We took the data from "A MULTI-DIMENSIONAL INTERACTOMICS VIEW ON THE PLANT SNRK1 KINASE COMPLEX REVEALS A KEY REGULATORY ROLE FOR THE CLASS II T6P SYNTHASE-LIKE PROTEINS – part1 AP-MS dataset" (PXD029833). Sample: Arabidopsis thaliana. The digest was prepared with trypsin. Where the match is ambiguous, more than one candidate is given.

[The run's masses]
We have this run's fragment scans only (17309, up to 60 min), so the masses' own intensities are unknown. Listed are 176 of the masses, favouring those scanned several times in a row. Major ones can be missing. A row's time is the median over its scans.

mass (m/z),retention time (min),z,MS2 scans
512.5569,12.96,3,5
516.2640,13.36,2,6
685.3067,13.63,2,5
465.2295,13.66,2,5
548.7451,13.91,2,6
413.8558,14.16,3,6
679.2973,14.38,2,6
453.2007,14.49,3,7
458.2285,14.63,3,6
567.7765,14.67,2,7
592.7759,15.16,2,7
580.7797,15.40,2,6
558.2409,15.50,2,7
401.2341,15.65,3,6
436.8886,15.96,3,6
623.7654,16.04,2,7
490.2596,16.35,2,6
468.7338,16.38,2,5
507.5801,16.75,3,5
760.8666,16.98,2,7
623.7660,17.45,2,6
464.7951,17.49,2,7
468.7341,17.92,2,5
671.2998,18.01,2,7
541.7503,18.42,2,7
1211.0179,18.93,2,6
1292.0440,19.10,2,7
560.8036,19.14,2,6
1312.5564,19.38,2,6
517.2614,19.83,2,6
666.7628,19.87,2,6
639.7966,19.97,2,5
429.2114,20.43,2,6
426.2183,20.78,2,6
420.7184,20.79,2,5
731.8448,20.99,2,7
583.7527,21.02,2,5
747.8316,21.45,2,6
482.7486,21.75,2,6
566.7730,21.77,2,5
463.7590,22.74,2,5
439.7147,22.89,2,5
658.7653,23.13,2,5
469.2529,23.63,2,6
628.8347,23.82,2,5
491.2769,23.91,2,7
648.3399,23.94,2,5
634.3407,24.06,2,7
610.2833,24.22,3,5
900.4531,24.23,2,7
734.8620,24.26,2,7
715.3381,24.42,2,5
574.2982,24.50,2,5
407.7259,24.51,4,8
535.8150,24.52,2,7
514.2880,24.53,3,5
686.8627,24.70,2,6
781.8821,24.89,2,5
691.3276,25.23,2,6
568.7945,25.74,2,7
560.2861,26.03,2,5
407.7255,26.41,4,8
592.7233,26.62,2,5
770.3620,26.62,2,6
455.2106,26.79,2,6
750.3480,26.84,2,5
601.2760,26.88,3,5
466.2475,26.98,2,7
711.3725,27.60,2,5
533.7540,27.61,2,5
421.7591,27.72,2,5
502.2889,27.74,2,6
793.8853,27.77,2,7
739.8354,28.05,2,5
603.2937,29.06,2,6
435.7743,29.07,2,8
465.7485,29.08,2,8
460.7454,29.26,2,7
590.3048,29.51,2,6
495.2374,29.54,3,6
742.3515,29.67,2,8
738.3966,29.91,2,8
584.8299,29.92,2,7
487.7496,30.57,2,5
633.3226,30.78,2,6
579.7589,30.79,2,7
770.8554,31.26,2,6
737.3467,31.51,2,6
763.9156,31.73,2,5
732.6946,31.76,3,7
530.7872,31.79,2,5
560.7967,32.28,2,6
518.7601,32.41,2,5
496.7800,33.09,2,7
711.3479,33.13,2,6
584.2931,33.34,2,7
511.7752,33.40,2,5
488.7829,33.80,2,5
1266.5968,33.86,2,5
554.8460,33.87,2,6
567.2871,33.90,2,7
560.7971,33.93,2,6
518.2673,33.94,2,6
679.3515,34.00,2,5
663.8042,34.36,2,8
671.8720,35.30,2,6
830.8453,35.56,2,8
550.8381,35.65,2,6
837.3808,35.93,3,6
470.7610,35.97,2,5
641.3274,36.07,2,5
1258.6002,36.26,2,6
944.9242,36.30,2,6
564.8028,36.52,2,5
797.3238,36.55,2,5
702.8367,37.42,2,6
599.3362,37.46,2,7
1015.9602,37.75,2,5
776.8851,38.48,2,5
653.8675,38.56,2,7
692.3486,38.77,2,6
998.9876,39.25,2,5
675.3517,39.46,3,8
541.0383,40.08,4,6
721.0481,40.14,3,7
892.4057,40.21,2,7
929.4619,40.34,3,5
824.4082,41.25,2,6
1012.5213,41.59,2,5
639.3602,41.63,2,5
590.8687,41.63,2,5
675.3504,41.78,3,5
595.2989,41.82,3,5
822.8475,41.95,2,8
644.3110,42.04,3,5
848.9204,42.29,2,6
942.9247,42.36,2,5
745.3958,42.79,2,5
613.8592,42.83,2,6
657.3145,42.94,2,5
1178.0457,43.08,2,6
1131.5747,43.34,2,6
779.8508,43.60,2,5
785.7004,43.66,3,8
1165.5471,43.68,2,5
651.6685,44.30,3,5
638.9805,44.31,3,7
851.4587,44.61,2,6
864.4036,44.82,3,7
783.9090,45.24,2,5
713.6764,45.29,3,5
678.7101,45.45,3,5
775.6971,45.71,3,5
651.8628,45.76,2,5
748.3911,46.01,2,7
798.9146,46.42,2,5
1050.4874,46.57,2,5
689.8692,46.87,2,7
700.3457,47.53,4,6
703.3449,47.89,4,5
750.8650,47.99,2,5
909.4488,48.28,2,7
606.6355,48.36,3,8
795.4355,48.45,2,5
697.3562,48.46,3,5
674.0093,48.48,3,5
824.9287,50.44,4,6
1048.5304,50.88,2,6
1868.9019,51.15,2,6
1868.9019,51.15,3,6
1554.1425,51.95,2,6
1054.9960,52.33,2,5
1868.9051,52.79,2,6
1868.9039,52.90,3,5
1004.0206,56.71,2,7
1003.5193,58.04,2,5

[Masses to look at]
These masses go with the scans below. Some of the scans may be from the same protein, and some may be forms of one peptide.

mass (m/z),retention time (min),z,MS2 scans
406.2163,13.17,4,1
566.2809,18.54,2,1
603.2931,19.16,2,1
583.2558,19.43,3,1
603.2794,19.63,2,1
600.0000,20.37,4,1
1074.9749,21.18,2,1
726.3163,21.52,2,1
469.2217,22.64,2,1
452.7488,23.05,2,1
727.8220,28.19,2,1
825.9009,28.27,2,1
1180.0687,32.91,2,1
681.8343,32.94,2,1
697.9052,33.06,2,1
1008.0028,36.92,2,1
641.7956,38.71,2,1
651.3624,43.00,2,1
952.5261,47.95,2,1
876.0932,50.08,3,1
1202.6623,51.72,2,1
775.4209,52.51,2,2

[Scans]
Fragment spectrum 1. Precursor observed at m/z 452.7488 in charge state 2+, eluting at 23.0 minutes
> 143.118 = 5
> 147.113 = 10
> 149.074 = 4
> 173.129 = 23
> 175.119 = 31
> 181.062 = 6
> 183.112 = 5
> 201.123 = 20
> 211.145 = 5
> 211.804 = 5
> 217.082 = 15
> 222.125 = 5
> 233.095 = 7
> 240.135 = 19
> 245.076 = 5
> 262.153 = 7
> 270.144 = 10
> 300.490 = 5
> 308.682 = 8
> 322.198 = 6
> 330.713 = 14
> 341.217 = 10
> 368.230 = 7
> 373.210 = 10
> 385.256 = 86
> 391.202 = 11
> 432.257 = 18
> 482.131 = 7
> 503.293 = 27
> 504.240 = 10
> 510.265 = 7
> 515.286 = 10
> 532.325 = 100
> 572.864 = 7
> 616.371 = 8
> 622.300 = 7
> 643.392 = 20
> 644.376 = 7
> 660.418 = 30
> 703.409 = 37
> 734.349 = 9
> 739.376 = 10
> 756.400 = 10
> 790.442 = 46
Peptide: DEKFPLR 60%
Identified fragments:
- 532.325: y4
- 385.256: y3
- 175.119: y1
- 660.418: y5
- 643.392: y5-NH3
- 217.082: a2
- 330.713: y5++
- 368.230: y3-NH3
- 322.198: y5-NH3++
- 245.076: b2
- 211.145: int(PL)

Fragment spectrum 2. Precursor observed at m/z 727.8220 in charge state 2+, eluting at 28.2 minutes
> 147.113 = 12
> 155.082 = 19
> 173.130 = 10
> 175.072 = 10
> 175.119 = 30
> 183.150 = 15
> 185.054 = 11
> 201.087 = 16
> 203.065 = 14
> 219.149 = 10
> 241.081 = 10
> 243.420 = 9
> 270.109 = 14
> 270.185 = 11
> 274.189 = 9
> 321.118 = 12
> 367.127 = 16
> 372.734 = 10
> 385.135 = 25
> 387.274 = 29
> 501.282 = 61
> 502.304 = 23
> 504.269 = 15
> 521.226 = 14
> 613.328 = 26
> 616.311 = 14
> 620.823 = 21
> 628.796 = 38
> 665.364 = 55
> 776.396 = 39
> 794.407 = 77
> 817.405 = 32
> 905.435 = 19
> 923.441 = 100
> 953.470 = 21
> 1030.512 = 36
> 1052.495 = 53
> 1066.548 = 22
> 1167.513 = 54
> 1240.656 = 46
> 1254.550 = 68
Peptide: EASDEEEYDLVR 99%
Identified fragments:
- 923.441: y7
- 794.407: y6
- 1254.550: y10
- 665.364: y5
- 1167.513: y9
- 1052.495: y8
- 776.396: y6-H2O
- 175.119: y1
- 387.274: y3
- 385.135: b4-H2O
- 502.304: y4
- 905.435: y7-H2O
- 201.087: b2
- 270.109: b3-H2O
- 203.065: int(SD)
- 521.226: int(EYDL)
- 185.054: int(SD-H2O)
- 175.072: int(SD-CO)
- 274.189: y2

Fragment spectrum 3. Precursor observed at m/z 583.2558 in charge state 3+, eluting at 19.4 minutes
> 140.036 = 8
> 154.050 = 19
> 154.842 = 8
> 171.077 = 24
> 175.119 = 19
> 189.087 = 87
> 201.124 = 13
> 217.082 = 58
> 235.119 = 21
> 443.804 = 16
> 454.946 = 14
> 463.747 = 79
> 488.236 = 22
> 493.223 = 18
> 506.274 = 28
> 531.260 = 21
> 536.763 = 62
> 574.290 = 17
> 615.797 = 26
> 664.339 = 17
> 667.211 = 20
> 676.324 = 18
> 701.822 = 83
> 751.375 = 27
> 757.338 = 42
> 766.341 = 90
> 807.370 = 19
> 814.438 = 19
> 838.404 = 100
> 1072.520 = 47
Peptide: SEEGDGTPHSSASPFSR 99%
Identified fragments:
- 838.404: y8
- 766.341: y15++
- 189.087: a2
- 701.822: y14++
- 536.763: y10++
- 217.082: b2
- 1072.520: y10
- 757.338: y15-H2O++
- 506.274: y4
- 751.375: y7
- 615.797: y12++
- 488.236: y9++
- 235.119: int(PH)
- 175.119: y1
- 664.339: y6

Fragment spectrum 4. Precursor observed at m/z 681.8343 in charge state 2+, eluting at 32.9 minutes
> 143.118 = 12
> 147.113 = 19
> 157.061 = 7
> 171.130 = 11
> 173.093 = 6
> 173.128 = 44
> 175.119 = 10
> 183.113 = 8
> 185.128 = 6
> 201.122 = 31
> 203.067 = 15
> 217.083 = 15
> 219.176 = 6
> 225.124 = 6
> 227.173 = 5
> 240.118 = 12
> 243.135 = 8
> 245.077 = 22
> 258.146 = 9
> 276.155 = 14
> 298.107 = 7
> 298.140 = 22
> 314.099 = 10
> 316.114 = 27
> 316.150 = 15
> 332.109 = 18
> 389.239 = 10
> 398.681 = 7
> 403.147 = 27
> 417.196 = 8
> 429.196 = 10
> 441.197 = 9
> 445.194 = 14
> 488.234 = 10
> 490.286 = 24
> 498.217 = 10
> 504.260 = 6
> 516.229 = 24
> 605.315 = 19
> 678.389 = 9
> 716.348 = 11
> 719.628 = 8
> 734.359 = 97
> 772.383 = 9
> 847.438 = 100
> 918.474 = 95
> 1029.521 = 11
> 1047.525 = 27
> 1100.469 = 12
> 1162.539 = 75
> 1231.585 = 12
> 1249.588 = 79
Peptide: LSDEAIEDTLEK 99%
Identified fragments:
- 847.438: y7
- 734.359: y6
- 918.474: y8
- 1249.588: y11
- 1162.539: y10
- 173.128: a2
- 201.122: b2
- 316.114: int(DEA)
- 403.147: int(SDEA)
- 1047.525: y9
- 490.286: y4
- 516.229: b5
- 298.140: b3-H2O
- 245.077: int(DE)
- 605.315: y5
- 147.113: y1
- 332.109: int(SDE)
- 203.067: int(SD)
- 217.083: int(DT)
- 316.150: b3
- 276.155: y2
- 445.194: b4
- 1231.585: y11-H2O
- 1029.521: y9-H2O
- 716.348: y6-H2O
- 498.217: b5-H2O
- 488.234: a5
- 429.196: int(DEAI)
- 314.099: int(SDE-H2O)
- 389.239: y3
- 258.146: y2-H2O
- 183.113: b2-H2O
- 243.135: int(IE)
- 417.196: a4
- 225.124: int(IE-H2O)
- 185.128: int(AI)

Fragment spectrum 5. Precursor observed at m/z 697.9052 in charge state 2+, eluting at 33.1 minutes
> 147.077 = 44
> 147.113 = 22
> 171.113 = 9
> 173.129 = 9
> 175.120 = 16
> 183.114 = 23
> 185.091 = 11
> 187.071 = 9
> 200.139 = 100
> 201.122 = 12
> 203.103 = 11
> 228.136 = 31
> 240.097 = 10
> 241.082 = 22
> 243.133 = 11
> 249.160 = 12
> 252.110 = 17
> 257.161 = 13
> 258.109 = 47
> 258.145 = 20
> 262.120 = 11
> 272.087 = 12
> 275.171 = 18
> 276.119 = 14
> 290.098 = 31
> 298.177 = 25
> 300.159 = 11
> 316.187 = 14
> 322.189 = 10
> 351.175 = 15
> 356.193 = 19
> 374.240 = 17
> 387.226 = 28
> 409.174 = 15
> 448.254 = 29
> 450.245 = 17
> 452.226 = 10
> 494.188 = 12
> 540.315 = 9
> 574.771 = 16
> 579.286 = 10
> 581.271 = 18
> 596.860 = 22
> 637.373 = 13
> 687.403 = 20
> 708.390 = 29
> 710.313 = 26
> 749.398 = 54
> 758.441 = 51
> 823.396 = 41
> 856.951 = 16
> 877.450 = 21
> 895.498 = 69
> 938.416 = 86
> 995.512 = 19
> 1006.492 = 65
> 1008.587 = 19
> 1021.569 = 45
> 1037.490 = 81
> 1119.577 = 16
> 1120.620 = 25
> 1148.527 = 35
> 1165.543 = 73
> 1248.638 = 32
Peptide: TTLALHAIAEVQK 99%
Identified fragments:
- 895.498: y8
- 758.441: y7
- 1021.569: b10
- 448.254: y8++
- 387.226: b4
- 298.177: b3-H2O
- 596.860: y11++
- 147.113: y1
- 687.403: y6
- 258.145: y2-NH3
- 1008.587: y9
- 275.171: y2
- 374.240: y3
- 316.187: b3
- 257.161: y2-H2O
- 637.373: b6
- 203.103: b2
- 185.091: b2-H2O
- 322.189: int(ALH)
- 540.315: y10++

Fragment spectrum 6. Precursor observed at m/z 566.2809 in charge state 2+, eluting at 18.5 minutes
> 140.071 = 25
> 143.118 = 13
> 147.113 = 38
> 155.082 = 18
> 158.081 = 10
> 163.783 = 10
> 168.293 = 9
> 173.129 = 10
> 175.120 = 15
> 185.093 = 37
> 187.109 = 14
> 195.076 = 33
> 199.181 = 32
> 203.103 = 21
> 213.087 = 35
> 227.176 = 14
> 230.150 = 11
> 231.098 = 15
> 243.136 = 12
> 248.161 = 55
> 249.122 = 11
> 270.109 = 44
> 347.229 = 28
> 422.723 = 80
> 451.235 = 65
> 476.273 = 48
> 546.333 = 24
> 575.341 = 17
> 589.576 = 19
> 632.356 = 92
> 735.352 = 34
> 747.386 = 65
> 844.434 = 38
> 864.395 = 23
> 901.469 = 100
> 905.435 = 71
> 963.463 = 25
Peptide: ETGPDGVEVTK 99%
Identified fragments:
- 901.469: y9
- 632.356: y6
- 422.723: y8++
- 747.386: y7
- 451.235: y9++
- 248.161: y2
- 476.273: y4
- 270.109: b3-H2O
- 844.434: y8
- 147.113: y1
- 213.087: b2-H2O
- 347.229: y3
- 203.103: a2
- 155.082: int(GP)
- 575.341: y5
- 231.098: b2
- 230.150: y2-H2O

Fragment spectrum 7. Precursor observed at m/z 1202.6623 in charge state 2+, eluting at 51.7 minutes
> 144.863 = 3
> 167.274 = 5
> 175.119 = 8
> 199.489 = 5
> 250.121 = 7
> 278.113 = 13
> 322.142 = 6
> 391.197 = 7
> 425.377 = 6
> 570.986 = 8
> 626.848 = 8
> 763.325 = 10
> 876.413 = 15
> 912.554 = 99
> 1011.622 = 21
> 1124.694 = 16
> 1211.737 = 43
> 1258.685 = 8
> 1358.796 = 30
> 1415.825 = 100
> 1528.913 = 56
Peptide: NYLEDQLLGFSLVPLSEVIVR 99%
Identified fragments:
- 1415.825: y13
- 912.554: y8
- 1528.913: y14
- 1211.737: y11
- 1358.796: y12
- 1011.622: y9
- 1124.694: y10
- 876.413: b7
- 278.113: b2
- 763.325: b6
- 175.119: y1
- 250.121: a2
- 391.197: b3

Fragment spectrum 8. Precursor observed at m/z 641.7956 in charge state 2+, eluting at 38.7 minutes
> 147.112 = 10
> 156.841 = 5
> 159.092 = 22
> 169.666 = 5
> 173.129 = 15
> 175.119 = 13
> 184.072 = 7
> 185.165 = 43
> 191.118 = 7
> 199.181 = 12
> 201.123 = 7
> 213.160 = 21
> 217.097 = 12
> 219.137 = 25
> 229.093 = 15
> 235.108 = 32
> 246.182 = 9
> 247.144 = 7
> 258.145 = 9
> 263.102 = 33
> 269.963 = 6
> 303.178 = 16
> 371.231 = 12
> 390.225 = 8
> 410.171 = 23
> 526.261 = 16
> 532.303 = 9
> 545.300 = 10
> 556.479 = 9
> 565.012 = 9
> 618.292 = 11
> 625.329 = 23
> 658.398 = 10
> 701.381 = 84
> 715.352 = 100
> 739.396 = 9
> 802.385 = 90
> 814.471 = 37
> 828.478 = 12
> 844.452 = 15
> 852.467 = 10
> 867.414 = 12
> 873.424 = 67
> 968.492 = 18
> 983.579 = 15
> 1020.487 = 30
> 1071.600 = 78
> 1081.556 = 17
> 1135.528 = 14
Peptide: FDFASPWEQR 99%
Identified fragments:
- 715.352: y5
- 802.385: y6
- 873.424: y7
- 263.102: b2
- 235.108: a2
- 1020.487: y8
- 410.171: b3
- 159.092: imm W
- 303.178: y2
- 1135.528: y9
- 175.119: y1
- 618.292: y4

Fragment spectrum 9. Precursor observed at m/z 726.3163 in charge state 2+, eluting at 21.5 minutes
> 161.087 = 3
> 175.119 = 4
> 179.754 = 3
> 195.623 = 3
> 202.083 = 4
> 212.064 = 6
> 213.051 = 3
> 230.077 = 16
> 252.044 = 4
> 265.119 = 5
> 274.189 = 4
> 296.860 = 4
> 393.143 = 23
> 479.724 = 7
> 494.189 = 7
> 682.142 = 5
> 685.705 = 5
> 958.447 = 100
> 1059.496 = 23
Peptide: NDYTPEEEAEVR 90%
Identified fragments:
- 958.447: y8
- 1059.496: y9
- 393.143: b3
- 230.077: b2
- 494.189: b4
- 479.724: y8++
- 212.064: b2-H2O
- 265.119: int(YT)
- 274.189: y2
- 202.083: a2
- 175.119: y1
- 213.051: b2-NH3

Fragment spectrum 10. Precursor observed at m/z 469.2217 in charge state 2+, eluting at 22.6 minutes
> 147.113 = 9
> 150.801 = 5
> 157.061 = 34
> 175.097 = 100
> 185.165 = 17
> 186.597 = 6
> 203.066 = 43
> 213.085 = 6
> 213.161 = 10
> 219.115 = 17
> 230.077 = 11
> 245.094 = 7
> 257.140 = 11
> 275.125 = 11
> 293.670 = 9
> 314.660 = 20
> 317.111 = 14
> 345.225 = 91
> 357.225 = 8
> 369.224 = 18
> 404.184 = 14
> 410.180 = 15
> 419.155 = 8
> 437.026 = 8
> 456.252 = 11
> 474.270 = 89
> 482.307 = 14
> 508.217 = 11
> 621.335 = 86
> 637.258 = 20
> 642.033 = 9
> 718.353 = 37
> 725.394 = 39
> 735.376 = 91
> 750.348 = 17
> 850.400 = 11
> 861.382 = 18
Peptide: SDNFEGLR 99%
Identified fragments:
- 735.376: y6
- 345.225: y3
- 474.270: y4
- 621.335: y5
- 203.066: b2
- 718.353: y6-NH3
- 317.111: b3
- 230.077: int(DN)
- 850.400: y7
- 456.252: y4-H2O

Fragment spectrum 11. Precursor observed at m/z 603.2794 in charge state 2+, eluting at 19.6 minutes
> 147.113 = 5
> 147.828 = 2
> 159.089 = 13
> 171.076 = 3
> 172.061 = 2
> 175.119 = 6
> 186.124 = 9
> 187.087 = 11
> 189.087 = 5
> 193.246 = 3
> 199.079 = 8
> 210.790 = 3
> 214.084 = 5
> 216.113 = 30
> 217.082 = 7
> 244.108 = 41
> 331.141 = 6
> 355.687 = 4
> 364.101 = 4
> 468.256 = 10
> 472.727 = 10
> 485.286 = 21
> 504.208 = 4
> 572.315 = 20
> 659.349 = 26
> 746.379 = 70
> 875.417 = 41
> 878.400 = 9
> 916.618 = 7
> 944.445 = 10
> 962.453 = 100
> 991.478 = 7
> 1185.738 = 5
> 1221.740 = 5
Peptide: GWSESSSPNVR 99%
Identified fragments:
- 962.453: y9
- 746.379: y7
- 244.108: b2
- 875.417: y8
- 216.113: a2
- 659.349: y6
- 485.286: y4
- 572.315: y5
- 472.727: y9-H2O++
- 468.256: y4-NH3
- 944.445: y9-H2O
- 217.082: int(SE)
- 331.141: b3
- 175.119: y1
- 189.087: int(SE-CO)

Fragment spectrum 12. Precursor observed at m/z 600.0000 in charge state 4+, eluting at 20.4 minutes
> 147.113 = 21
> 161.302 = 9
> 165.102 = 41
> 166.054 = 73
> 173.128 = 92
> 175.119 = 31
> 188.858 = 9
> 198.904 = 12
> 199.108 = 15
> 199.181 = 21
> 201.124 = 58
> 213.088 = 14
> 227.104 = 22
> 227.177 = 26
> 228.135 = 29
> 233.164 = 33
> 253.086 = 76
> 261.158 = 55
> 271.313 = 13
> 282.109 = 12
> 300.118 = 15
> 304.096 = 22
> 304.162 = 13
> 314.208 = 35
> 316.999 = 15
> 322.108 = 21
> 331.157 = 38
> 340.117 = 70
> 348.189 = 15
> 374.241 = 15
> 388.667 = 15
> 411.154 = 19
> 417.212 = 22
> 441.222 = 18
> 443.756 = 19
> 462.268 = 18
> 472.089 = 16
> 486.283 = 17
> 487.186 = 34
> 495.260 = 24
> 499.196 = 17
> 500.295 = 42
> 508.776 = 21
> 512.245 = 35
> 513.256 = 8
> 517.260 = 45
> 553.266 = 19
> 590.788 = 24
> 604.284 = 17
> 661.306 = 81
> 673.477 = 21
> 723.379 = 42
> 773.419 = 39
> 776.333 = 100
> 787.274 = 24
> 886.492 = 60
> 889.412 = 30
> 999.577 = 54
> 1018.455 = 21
Peptide: FQDNDHGHEPDSELDGYHER 90%
Identified fragments:
- 776.333: y6
- 661.306: y5
- 331.157: y5++
- 175.119: y1
- 889.412: y7
- 1018.455: y8
- 441.222: y3
- 604.284: y4
- 388.667: y6++
- 300.118: int(PDS)
- 304.162: y2
- 282.109: int(PDS-H2O)

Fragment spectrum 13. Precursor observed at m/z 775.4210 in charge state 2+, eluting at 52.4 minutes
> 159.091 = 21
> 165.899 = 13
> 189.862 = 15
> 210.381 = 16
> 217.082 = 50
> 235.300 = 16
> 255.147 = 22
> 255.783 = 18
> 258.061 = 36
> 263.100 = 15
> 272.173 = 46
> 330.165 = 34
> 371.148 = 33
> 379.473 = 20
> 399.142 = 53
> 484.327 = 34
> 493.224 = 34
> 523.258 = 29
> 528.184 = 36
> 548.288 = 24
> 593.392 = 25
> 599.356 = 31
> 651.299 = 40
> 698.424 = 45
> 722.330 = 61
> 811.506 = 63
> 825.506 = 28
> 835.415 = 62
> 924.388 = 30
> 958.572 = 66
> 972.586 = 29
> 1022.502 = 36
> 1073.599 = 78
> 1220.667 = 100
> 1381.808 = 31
Peptide: TDIFDFLVDIVPR 99%
Identified fragments:
- 1220.667: y10
- 1073.599: y9
- 958.572: y8
- 811.506: y7
- 217.082: b2
- 272.173: y2
- 698.424: y6
- 330.165: b3
- 484.327: y4
- 599.356: y5
- 523.258: int(IFDF)
- 255.147: y2-NH3

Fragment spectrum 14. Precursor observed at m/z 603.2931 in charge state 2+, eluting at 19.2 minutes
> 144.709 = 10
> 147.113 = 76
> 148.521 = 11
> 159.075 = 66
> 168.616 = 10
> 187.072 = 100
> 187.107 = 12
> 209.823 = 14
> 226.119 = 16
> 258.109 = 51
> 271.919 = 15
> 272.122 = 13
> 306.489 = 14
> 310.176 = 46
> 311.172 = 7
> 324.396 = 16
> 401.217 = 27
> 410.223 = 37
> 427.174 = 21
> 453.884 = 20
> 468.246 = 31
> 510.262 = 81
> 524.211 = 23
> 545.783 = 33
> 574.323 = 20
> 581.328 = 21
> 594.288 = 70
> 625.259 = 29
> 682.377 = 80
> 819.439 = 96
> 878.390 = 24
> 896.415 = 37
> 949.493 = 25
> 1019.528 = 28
Peptide: DAAEHTLSAYK 99%
Identified fragments:
- 187.072: b2
- 819.439: y7
- 510.262: y9++
- 682.377: y6
- 147.113: y1
- 594.288: parent-H2O++
- 159.075: a2
- 258.109: b3
- 310.176: y2
- 896.415: b9
- 410.223: y7++
- 545.783: y10++
- 468.246: y4
- 625.259: b6
- 1019.528: y9
- 401.217: y7-H2O++
- 524.211: b5
- 581.328: y5
- 272.122: int(AAE)

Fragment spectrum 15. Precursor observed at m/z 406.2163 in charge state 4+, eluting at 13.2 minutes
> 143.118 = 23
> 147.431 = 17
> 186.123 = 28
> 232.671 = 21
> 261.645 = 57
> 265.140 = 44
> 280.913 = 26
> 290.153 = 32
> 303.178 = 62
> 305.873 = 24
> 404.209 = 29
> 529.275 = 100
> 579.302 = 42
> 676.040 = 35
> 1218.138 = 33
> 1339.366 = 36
Peptide: RVEHGIDTGKPEQR 90%
Identified fragments:
- 529.275: y4
- 303.178: y2
- 261.645: b4++
- 265.140: y4++
- 579.302: b5
- 290.153: b5++
- 404.209: b7++
- 186.123: int(GK)

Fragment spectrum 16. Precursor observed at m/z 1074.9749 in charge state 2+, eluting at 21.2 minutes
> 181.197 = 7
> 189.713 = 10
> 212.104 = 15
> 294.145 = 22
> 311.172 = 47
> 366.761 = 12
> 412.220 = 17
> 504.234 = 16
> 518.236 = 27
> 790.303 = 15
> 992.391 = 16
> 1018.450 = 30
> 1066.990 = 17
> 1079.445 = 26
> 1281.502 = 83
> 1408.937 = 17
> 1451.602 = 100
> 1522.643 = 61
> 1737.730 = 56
Peptide: NPVTNTAGLSDSSTGNDNNDR 90%
Identified fragments:
- 1451.602: y14
- 1281.502: y12
- 1522.643: y15
- 1737.730: y17
- 311.172: b3
- 518.236: y4
- 1079.445: y10
- 294.145: b3-NH3
- 412.220: b4
- 212.104: b2

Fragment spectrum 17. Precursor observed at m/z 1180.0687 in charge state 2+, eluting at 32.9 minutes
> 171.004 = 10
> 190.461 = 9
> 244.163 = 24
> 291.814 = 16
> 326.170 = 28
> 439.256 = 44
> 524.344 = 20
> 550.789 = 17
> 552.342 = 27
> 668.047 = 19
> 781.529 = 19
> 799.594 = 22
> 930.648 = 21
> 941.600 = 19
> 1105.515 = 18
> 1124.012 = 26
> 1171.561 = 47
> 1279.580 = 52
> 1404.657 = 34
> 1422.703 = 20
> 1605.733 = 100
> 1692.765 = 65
Peptide: LPLDIDSPTQSENSSSSQQTPK 90%
Identified fragments:
- 1605.733: y15
- 1692.765: y16
- 1279.580: y12
- 1171.561: parent-NH3++
- 439.256: b4
- 326.170: int(PLD)
- 552.342: b5
- 244.163: y2
- 524.344: a5

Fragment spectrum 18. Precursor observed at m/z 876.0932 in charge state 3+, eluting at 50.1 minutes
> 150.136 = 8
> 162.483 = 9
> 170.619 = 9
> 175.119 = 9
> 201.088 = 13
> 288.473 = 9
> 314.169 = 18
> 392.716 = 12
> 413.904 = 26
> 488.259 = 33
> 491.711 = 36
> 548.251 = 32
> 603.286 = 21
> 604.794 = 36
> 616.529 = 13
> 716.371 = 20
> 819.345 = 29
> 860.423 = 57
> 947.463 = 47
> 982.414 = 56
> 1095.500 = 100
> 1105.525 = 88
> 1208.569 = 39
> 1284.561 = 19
Peptide: [Gln->pyro-Glu]-QPDHVMQYLLAELGTSGSLDGQQR 90%
Identified fragments:
- 1095.500: b9
- 1105.525: y11
- 860.423: y8
- 982.414: b8
- 947.463: y9
- 1208.569: b10
- 604.794: b10++
- 491.711: b8++
- 488.259: y4
- 548.251: b9++
- 819.345: b7
- 603.286: y5
- 716.371: y6
- 314.169: int(LAE)
- 201.088: int(AE)
- 175.119: y1

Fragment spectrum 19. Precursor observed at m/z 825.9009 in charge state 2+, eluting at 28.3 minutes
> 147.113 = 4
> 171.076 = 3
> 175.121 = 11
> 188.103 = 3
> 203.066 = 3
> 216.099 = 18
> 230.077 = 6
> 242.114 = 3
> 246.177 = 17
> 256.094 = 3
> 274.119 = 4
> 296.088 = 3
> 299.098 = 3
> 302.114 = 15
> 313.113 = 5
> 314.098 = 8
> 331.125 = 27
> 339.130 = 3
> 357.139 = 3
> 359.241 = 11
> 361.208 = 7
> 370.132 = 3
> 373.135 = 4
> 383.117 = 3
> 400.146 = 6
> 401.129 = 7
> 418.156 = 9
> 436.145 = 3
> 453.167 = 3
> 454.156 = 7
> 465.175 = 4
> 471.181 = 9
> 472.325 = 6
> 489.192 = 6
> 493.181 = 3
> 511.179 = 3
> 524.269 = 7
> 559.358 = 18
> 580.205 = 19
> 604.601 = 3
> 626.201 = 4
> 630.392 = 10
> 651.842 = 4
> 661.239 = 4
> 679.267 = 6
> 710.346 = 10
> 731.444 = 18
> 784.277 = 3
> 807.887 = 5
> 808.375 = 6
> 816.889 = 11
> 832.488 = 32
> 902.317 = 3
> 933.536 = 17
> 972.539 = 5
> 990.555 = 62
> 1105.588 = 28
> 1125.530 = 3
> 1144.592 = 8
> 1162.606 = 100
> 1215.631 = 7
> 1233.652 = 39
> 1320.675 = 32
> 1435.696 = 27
Peptide: TNDSAGDGTTTASILAR 99%
Identified fragments:
- 1162.606: y12
- 990.555: y10
- 1233.652: y13
- 832.488: y8
- 1320.675: y14
- 1105.588: y11
- 331.125: b3
- 1435.696: y15
- 559.358: y5
- 216.099: b2
- 731.444: y7
- 933.536: y9
- 359.241: y3
- 175.121: y1
- 816.889: parent-H2O++
- 630.392: y6
- 471.181: b5-H2O
- 418.156: b4
- 314.098: b3-NH3
- 1144.592: y12-H2O
- 1215.631: y13-H2O
- 401.129: b4-NH3
- 472.325: y4
- 400.146: b4-H2O
- 489.192: b5
- 230.077: int(ND)
- 972.539: y10-H2O
- 313.113: b3-H2O
- 661.239: b7
- 651.842: y14-H2O++
- 203.066: int(DS)
- 188.103: a2

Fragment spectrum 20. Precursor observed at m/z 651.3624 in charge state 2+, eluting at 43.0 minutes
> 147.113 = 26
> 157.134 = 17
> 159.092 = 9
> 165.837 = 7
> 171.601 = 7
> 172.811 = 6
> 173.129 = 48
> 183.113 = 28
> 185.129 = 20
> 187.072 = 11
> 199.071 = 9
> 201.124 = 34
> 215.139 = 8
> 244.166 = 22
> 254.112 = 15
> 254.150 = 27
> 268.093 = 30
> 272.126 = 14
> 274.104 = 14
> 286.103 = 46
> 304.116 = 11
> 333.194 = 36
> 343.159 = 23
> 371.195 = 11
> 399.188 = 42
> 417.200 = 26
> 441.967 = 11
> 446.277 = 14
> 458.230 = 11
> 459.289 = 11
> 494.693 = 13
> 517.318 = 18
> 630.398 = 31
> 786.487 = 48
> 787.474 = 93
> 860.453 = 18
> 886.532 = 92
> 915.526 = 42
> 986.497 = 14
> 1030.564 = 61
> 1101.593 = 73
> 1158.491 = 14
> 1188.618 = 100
Peptide: ISADEGVLALWK 99%
Identified fragments:
- 1188.618: y11
- 1101.593: y10
- 1030.564: y9
- 173.129: a2
- 786.487: y7
- 915.526: y8
- 333.194: y2
- 201.124: b2
- 630.398: y5
- 183.113: b2-H2O
- 254.150: b3-H2O
- 147.113: y1
- 244.166: a3
- 185.129: int(LA)
- 517.318: y4
- 157.134: int(LA-CO)
- 446.277: y3
- 274.104: int(SAD)
- 187.072: int(AD)
- 159.092: imm W

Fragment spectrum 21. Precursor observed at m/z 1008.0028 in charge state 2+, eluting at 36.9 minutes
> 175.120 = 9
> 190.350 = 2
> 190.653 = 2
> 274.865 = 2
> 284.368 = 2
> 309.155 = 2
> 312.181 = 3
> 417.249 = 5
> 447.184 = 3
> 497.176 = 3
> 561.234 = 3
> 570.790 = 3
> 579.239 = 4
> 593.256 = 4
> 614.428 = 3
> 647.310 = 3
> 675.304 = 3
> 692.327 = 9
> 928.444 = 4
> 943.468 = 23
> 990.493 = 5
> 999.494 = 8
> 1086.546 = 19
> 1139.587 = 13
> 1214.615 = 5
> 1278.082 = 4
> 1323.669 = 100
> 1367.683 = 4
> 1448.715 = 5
Peptide: VDYSNLPSPVPYEELHR 90%
Identified fragments:
- 1323.669: y11
- 943.468: y7
- 1139.587: y9
- 175.120: y1
- 692.327: b6
- 999.494: parent-NH3++
- 579.239: b5
- 312.181: y2
- 561.234: b5-H2O
- 675.304: b6-NH3
- 447.184: b4-H2O

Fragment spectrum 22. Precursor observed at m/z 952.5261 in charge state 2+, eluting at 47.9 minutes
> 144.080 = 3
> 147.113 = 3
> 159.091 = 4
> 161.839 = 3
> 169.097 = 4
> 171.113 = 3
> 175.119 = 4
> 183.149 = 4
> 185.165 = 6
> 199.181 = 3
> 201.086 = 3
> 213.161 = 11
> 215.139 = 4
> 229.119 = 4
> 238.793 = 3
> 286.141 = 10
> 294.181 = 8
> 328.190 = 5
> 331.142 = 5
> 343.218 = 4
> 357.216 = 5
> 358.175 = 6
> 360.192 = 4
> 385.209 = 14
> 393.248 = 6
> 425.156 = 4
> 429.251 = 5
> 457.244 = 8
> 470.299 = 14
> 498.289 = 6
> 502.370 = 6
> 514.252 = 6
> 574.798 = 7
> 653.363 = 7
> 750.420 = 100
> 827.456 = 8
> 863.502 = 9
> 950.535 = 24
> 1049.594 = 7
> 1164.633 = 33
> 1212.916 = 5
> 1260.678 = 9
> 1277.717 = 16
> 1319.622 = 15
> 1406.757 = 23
Peptide: VLDGIEIDVSLPPYVFK 99%
Identified fragments:
- 750.420: y6
- 1164.633: y10
- 950.535: y8
- 1406.757: y12
- 1277.717: y11
- 470.299: a5
- 385.209: b4
- 213.161: b2
- 286.141: int(LDG)
- 863.502: y7
- 1260.678: y11-NH3
- 294.181: y2
- 457.244: int(PPYV)
- 1049.594: y9
- 653.363: y5
- 358.175: int(PPY)
- 498.289: b5
- 185.165: a2
- 393.248: y3
- 328.190: b3
- 357.216: a4
- 229.119: int(LD)
- 360.192: int(PYV)
- 147.113: y1
- 171.113: int(GI)

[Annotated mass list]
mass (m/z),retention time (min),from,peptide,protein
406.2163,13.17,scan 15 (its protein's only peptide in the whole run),RVEHGIDTGKPEQR,CRWN2 (rests on one peptide)
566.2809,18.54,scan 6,ETGPDGVEVTK,EIF2A
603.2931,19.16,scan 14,DAAEHTLSAYK,a variant or close relative of GRF4
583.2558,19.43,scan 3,SEEGDGTPHSSASPFSR,HLB1
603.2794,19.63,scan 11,GWSESSSPNVR,At2g21390 (or a close relative)
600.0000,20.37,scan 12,FQDNDHGHEPDSELDGYHER,LOW protein: zinc finger CCCH domain protein (A0A178UDP8)
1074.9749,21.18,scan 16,NPVTNTAGLSDSSTGNDNNDR,NOT1
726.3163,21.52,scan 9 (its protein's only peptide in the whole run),NDYTPEEEAEVR,ASK3 (or a close relative) (rests on one peptide)
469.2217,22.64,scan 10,SDNFEGLR,TOM40-1
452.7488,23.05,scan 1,DEKFPLR (uncertain),"ILA, if the peptide is right"
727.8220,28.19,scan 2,EASDEEEYDLVR,ILA
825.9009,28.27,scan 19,TNDSAGDGTTTASILAR,CPN60A1
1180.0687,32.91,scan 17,LPLDIDSPTQSENSSSSQQTPK,F17J6.9
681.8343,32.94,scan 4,LSDEAIEDTLEK,Cullin-1 (A0A7G2EVP4)
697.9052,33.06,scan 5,TTLALHAIAEVQK,RECA
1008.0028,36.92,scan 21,VDYSNLPSPVPYEELHR,TOM40-1
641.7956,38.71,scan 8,FDFASPWEQR,NAD9
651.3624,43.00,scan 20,ISADEGVLALWK,DTC
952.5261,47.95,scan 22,VLDGIEIDVSLPPYVFK,UBP6
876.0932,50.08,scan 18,[Gln->pyro-Glu]-QPDHVMQYLLAELGTSGSLDGQQR,EIF2B
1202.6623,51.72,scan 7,NYLEDQLLGFSLVPLSEVIVR,F17J6.9
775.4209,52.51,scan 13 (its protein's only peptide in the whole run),TDIFDFLVDIVPR,NFYC9 (or a close relative) (rests on one peptide)

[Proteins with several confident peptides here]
- Scans 7 and 17: 2 peptides of Uncharacterized protein F17J6.9 (F17J6.9, Q9C6Q0). These scans cover residues 404-424 and 640-661 of its 675 residues.
- Scans 10 and 21: 2 peptides of Mitochondrial import receptor subunit TOM40-1 (TOM40-1, Q9LHE5). These scans cover residues 23-39 and 47-54 of its 309 residues.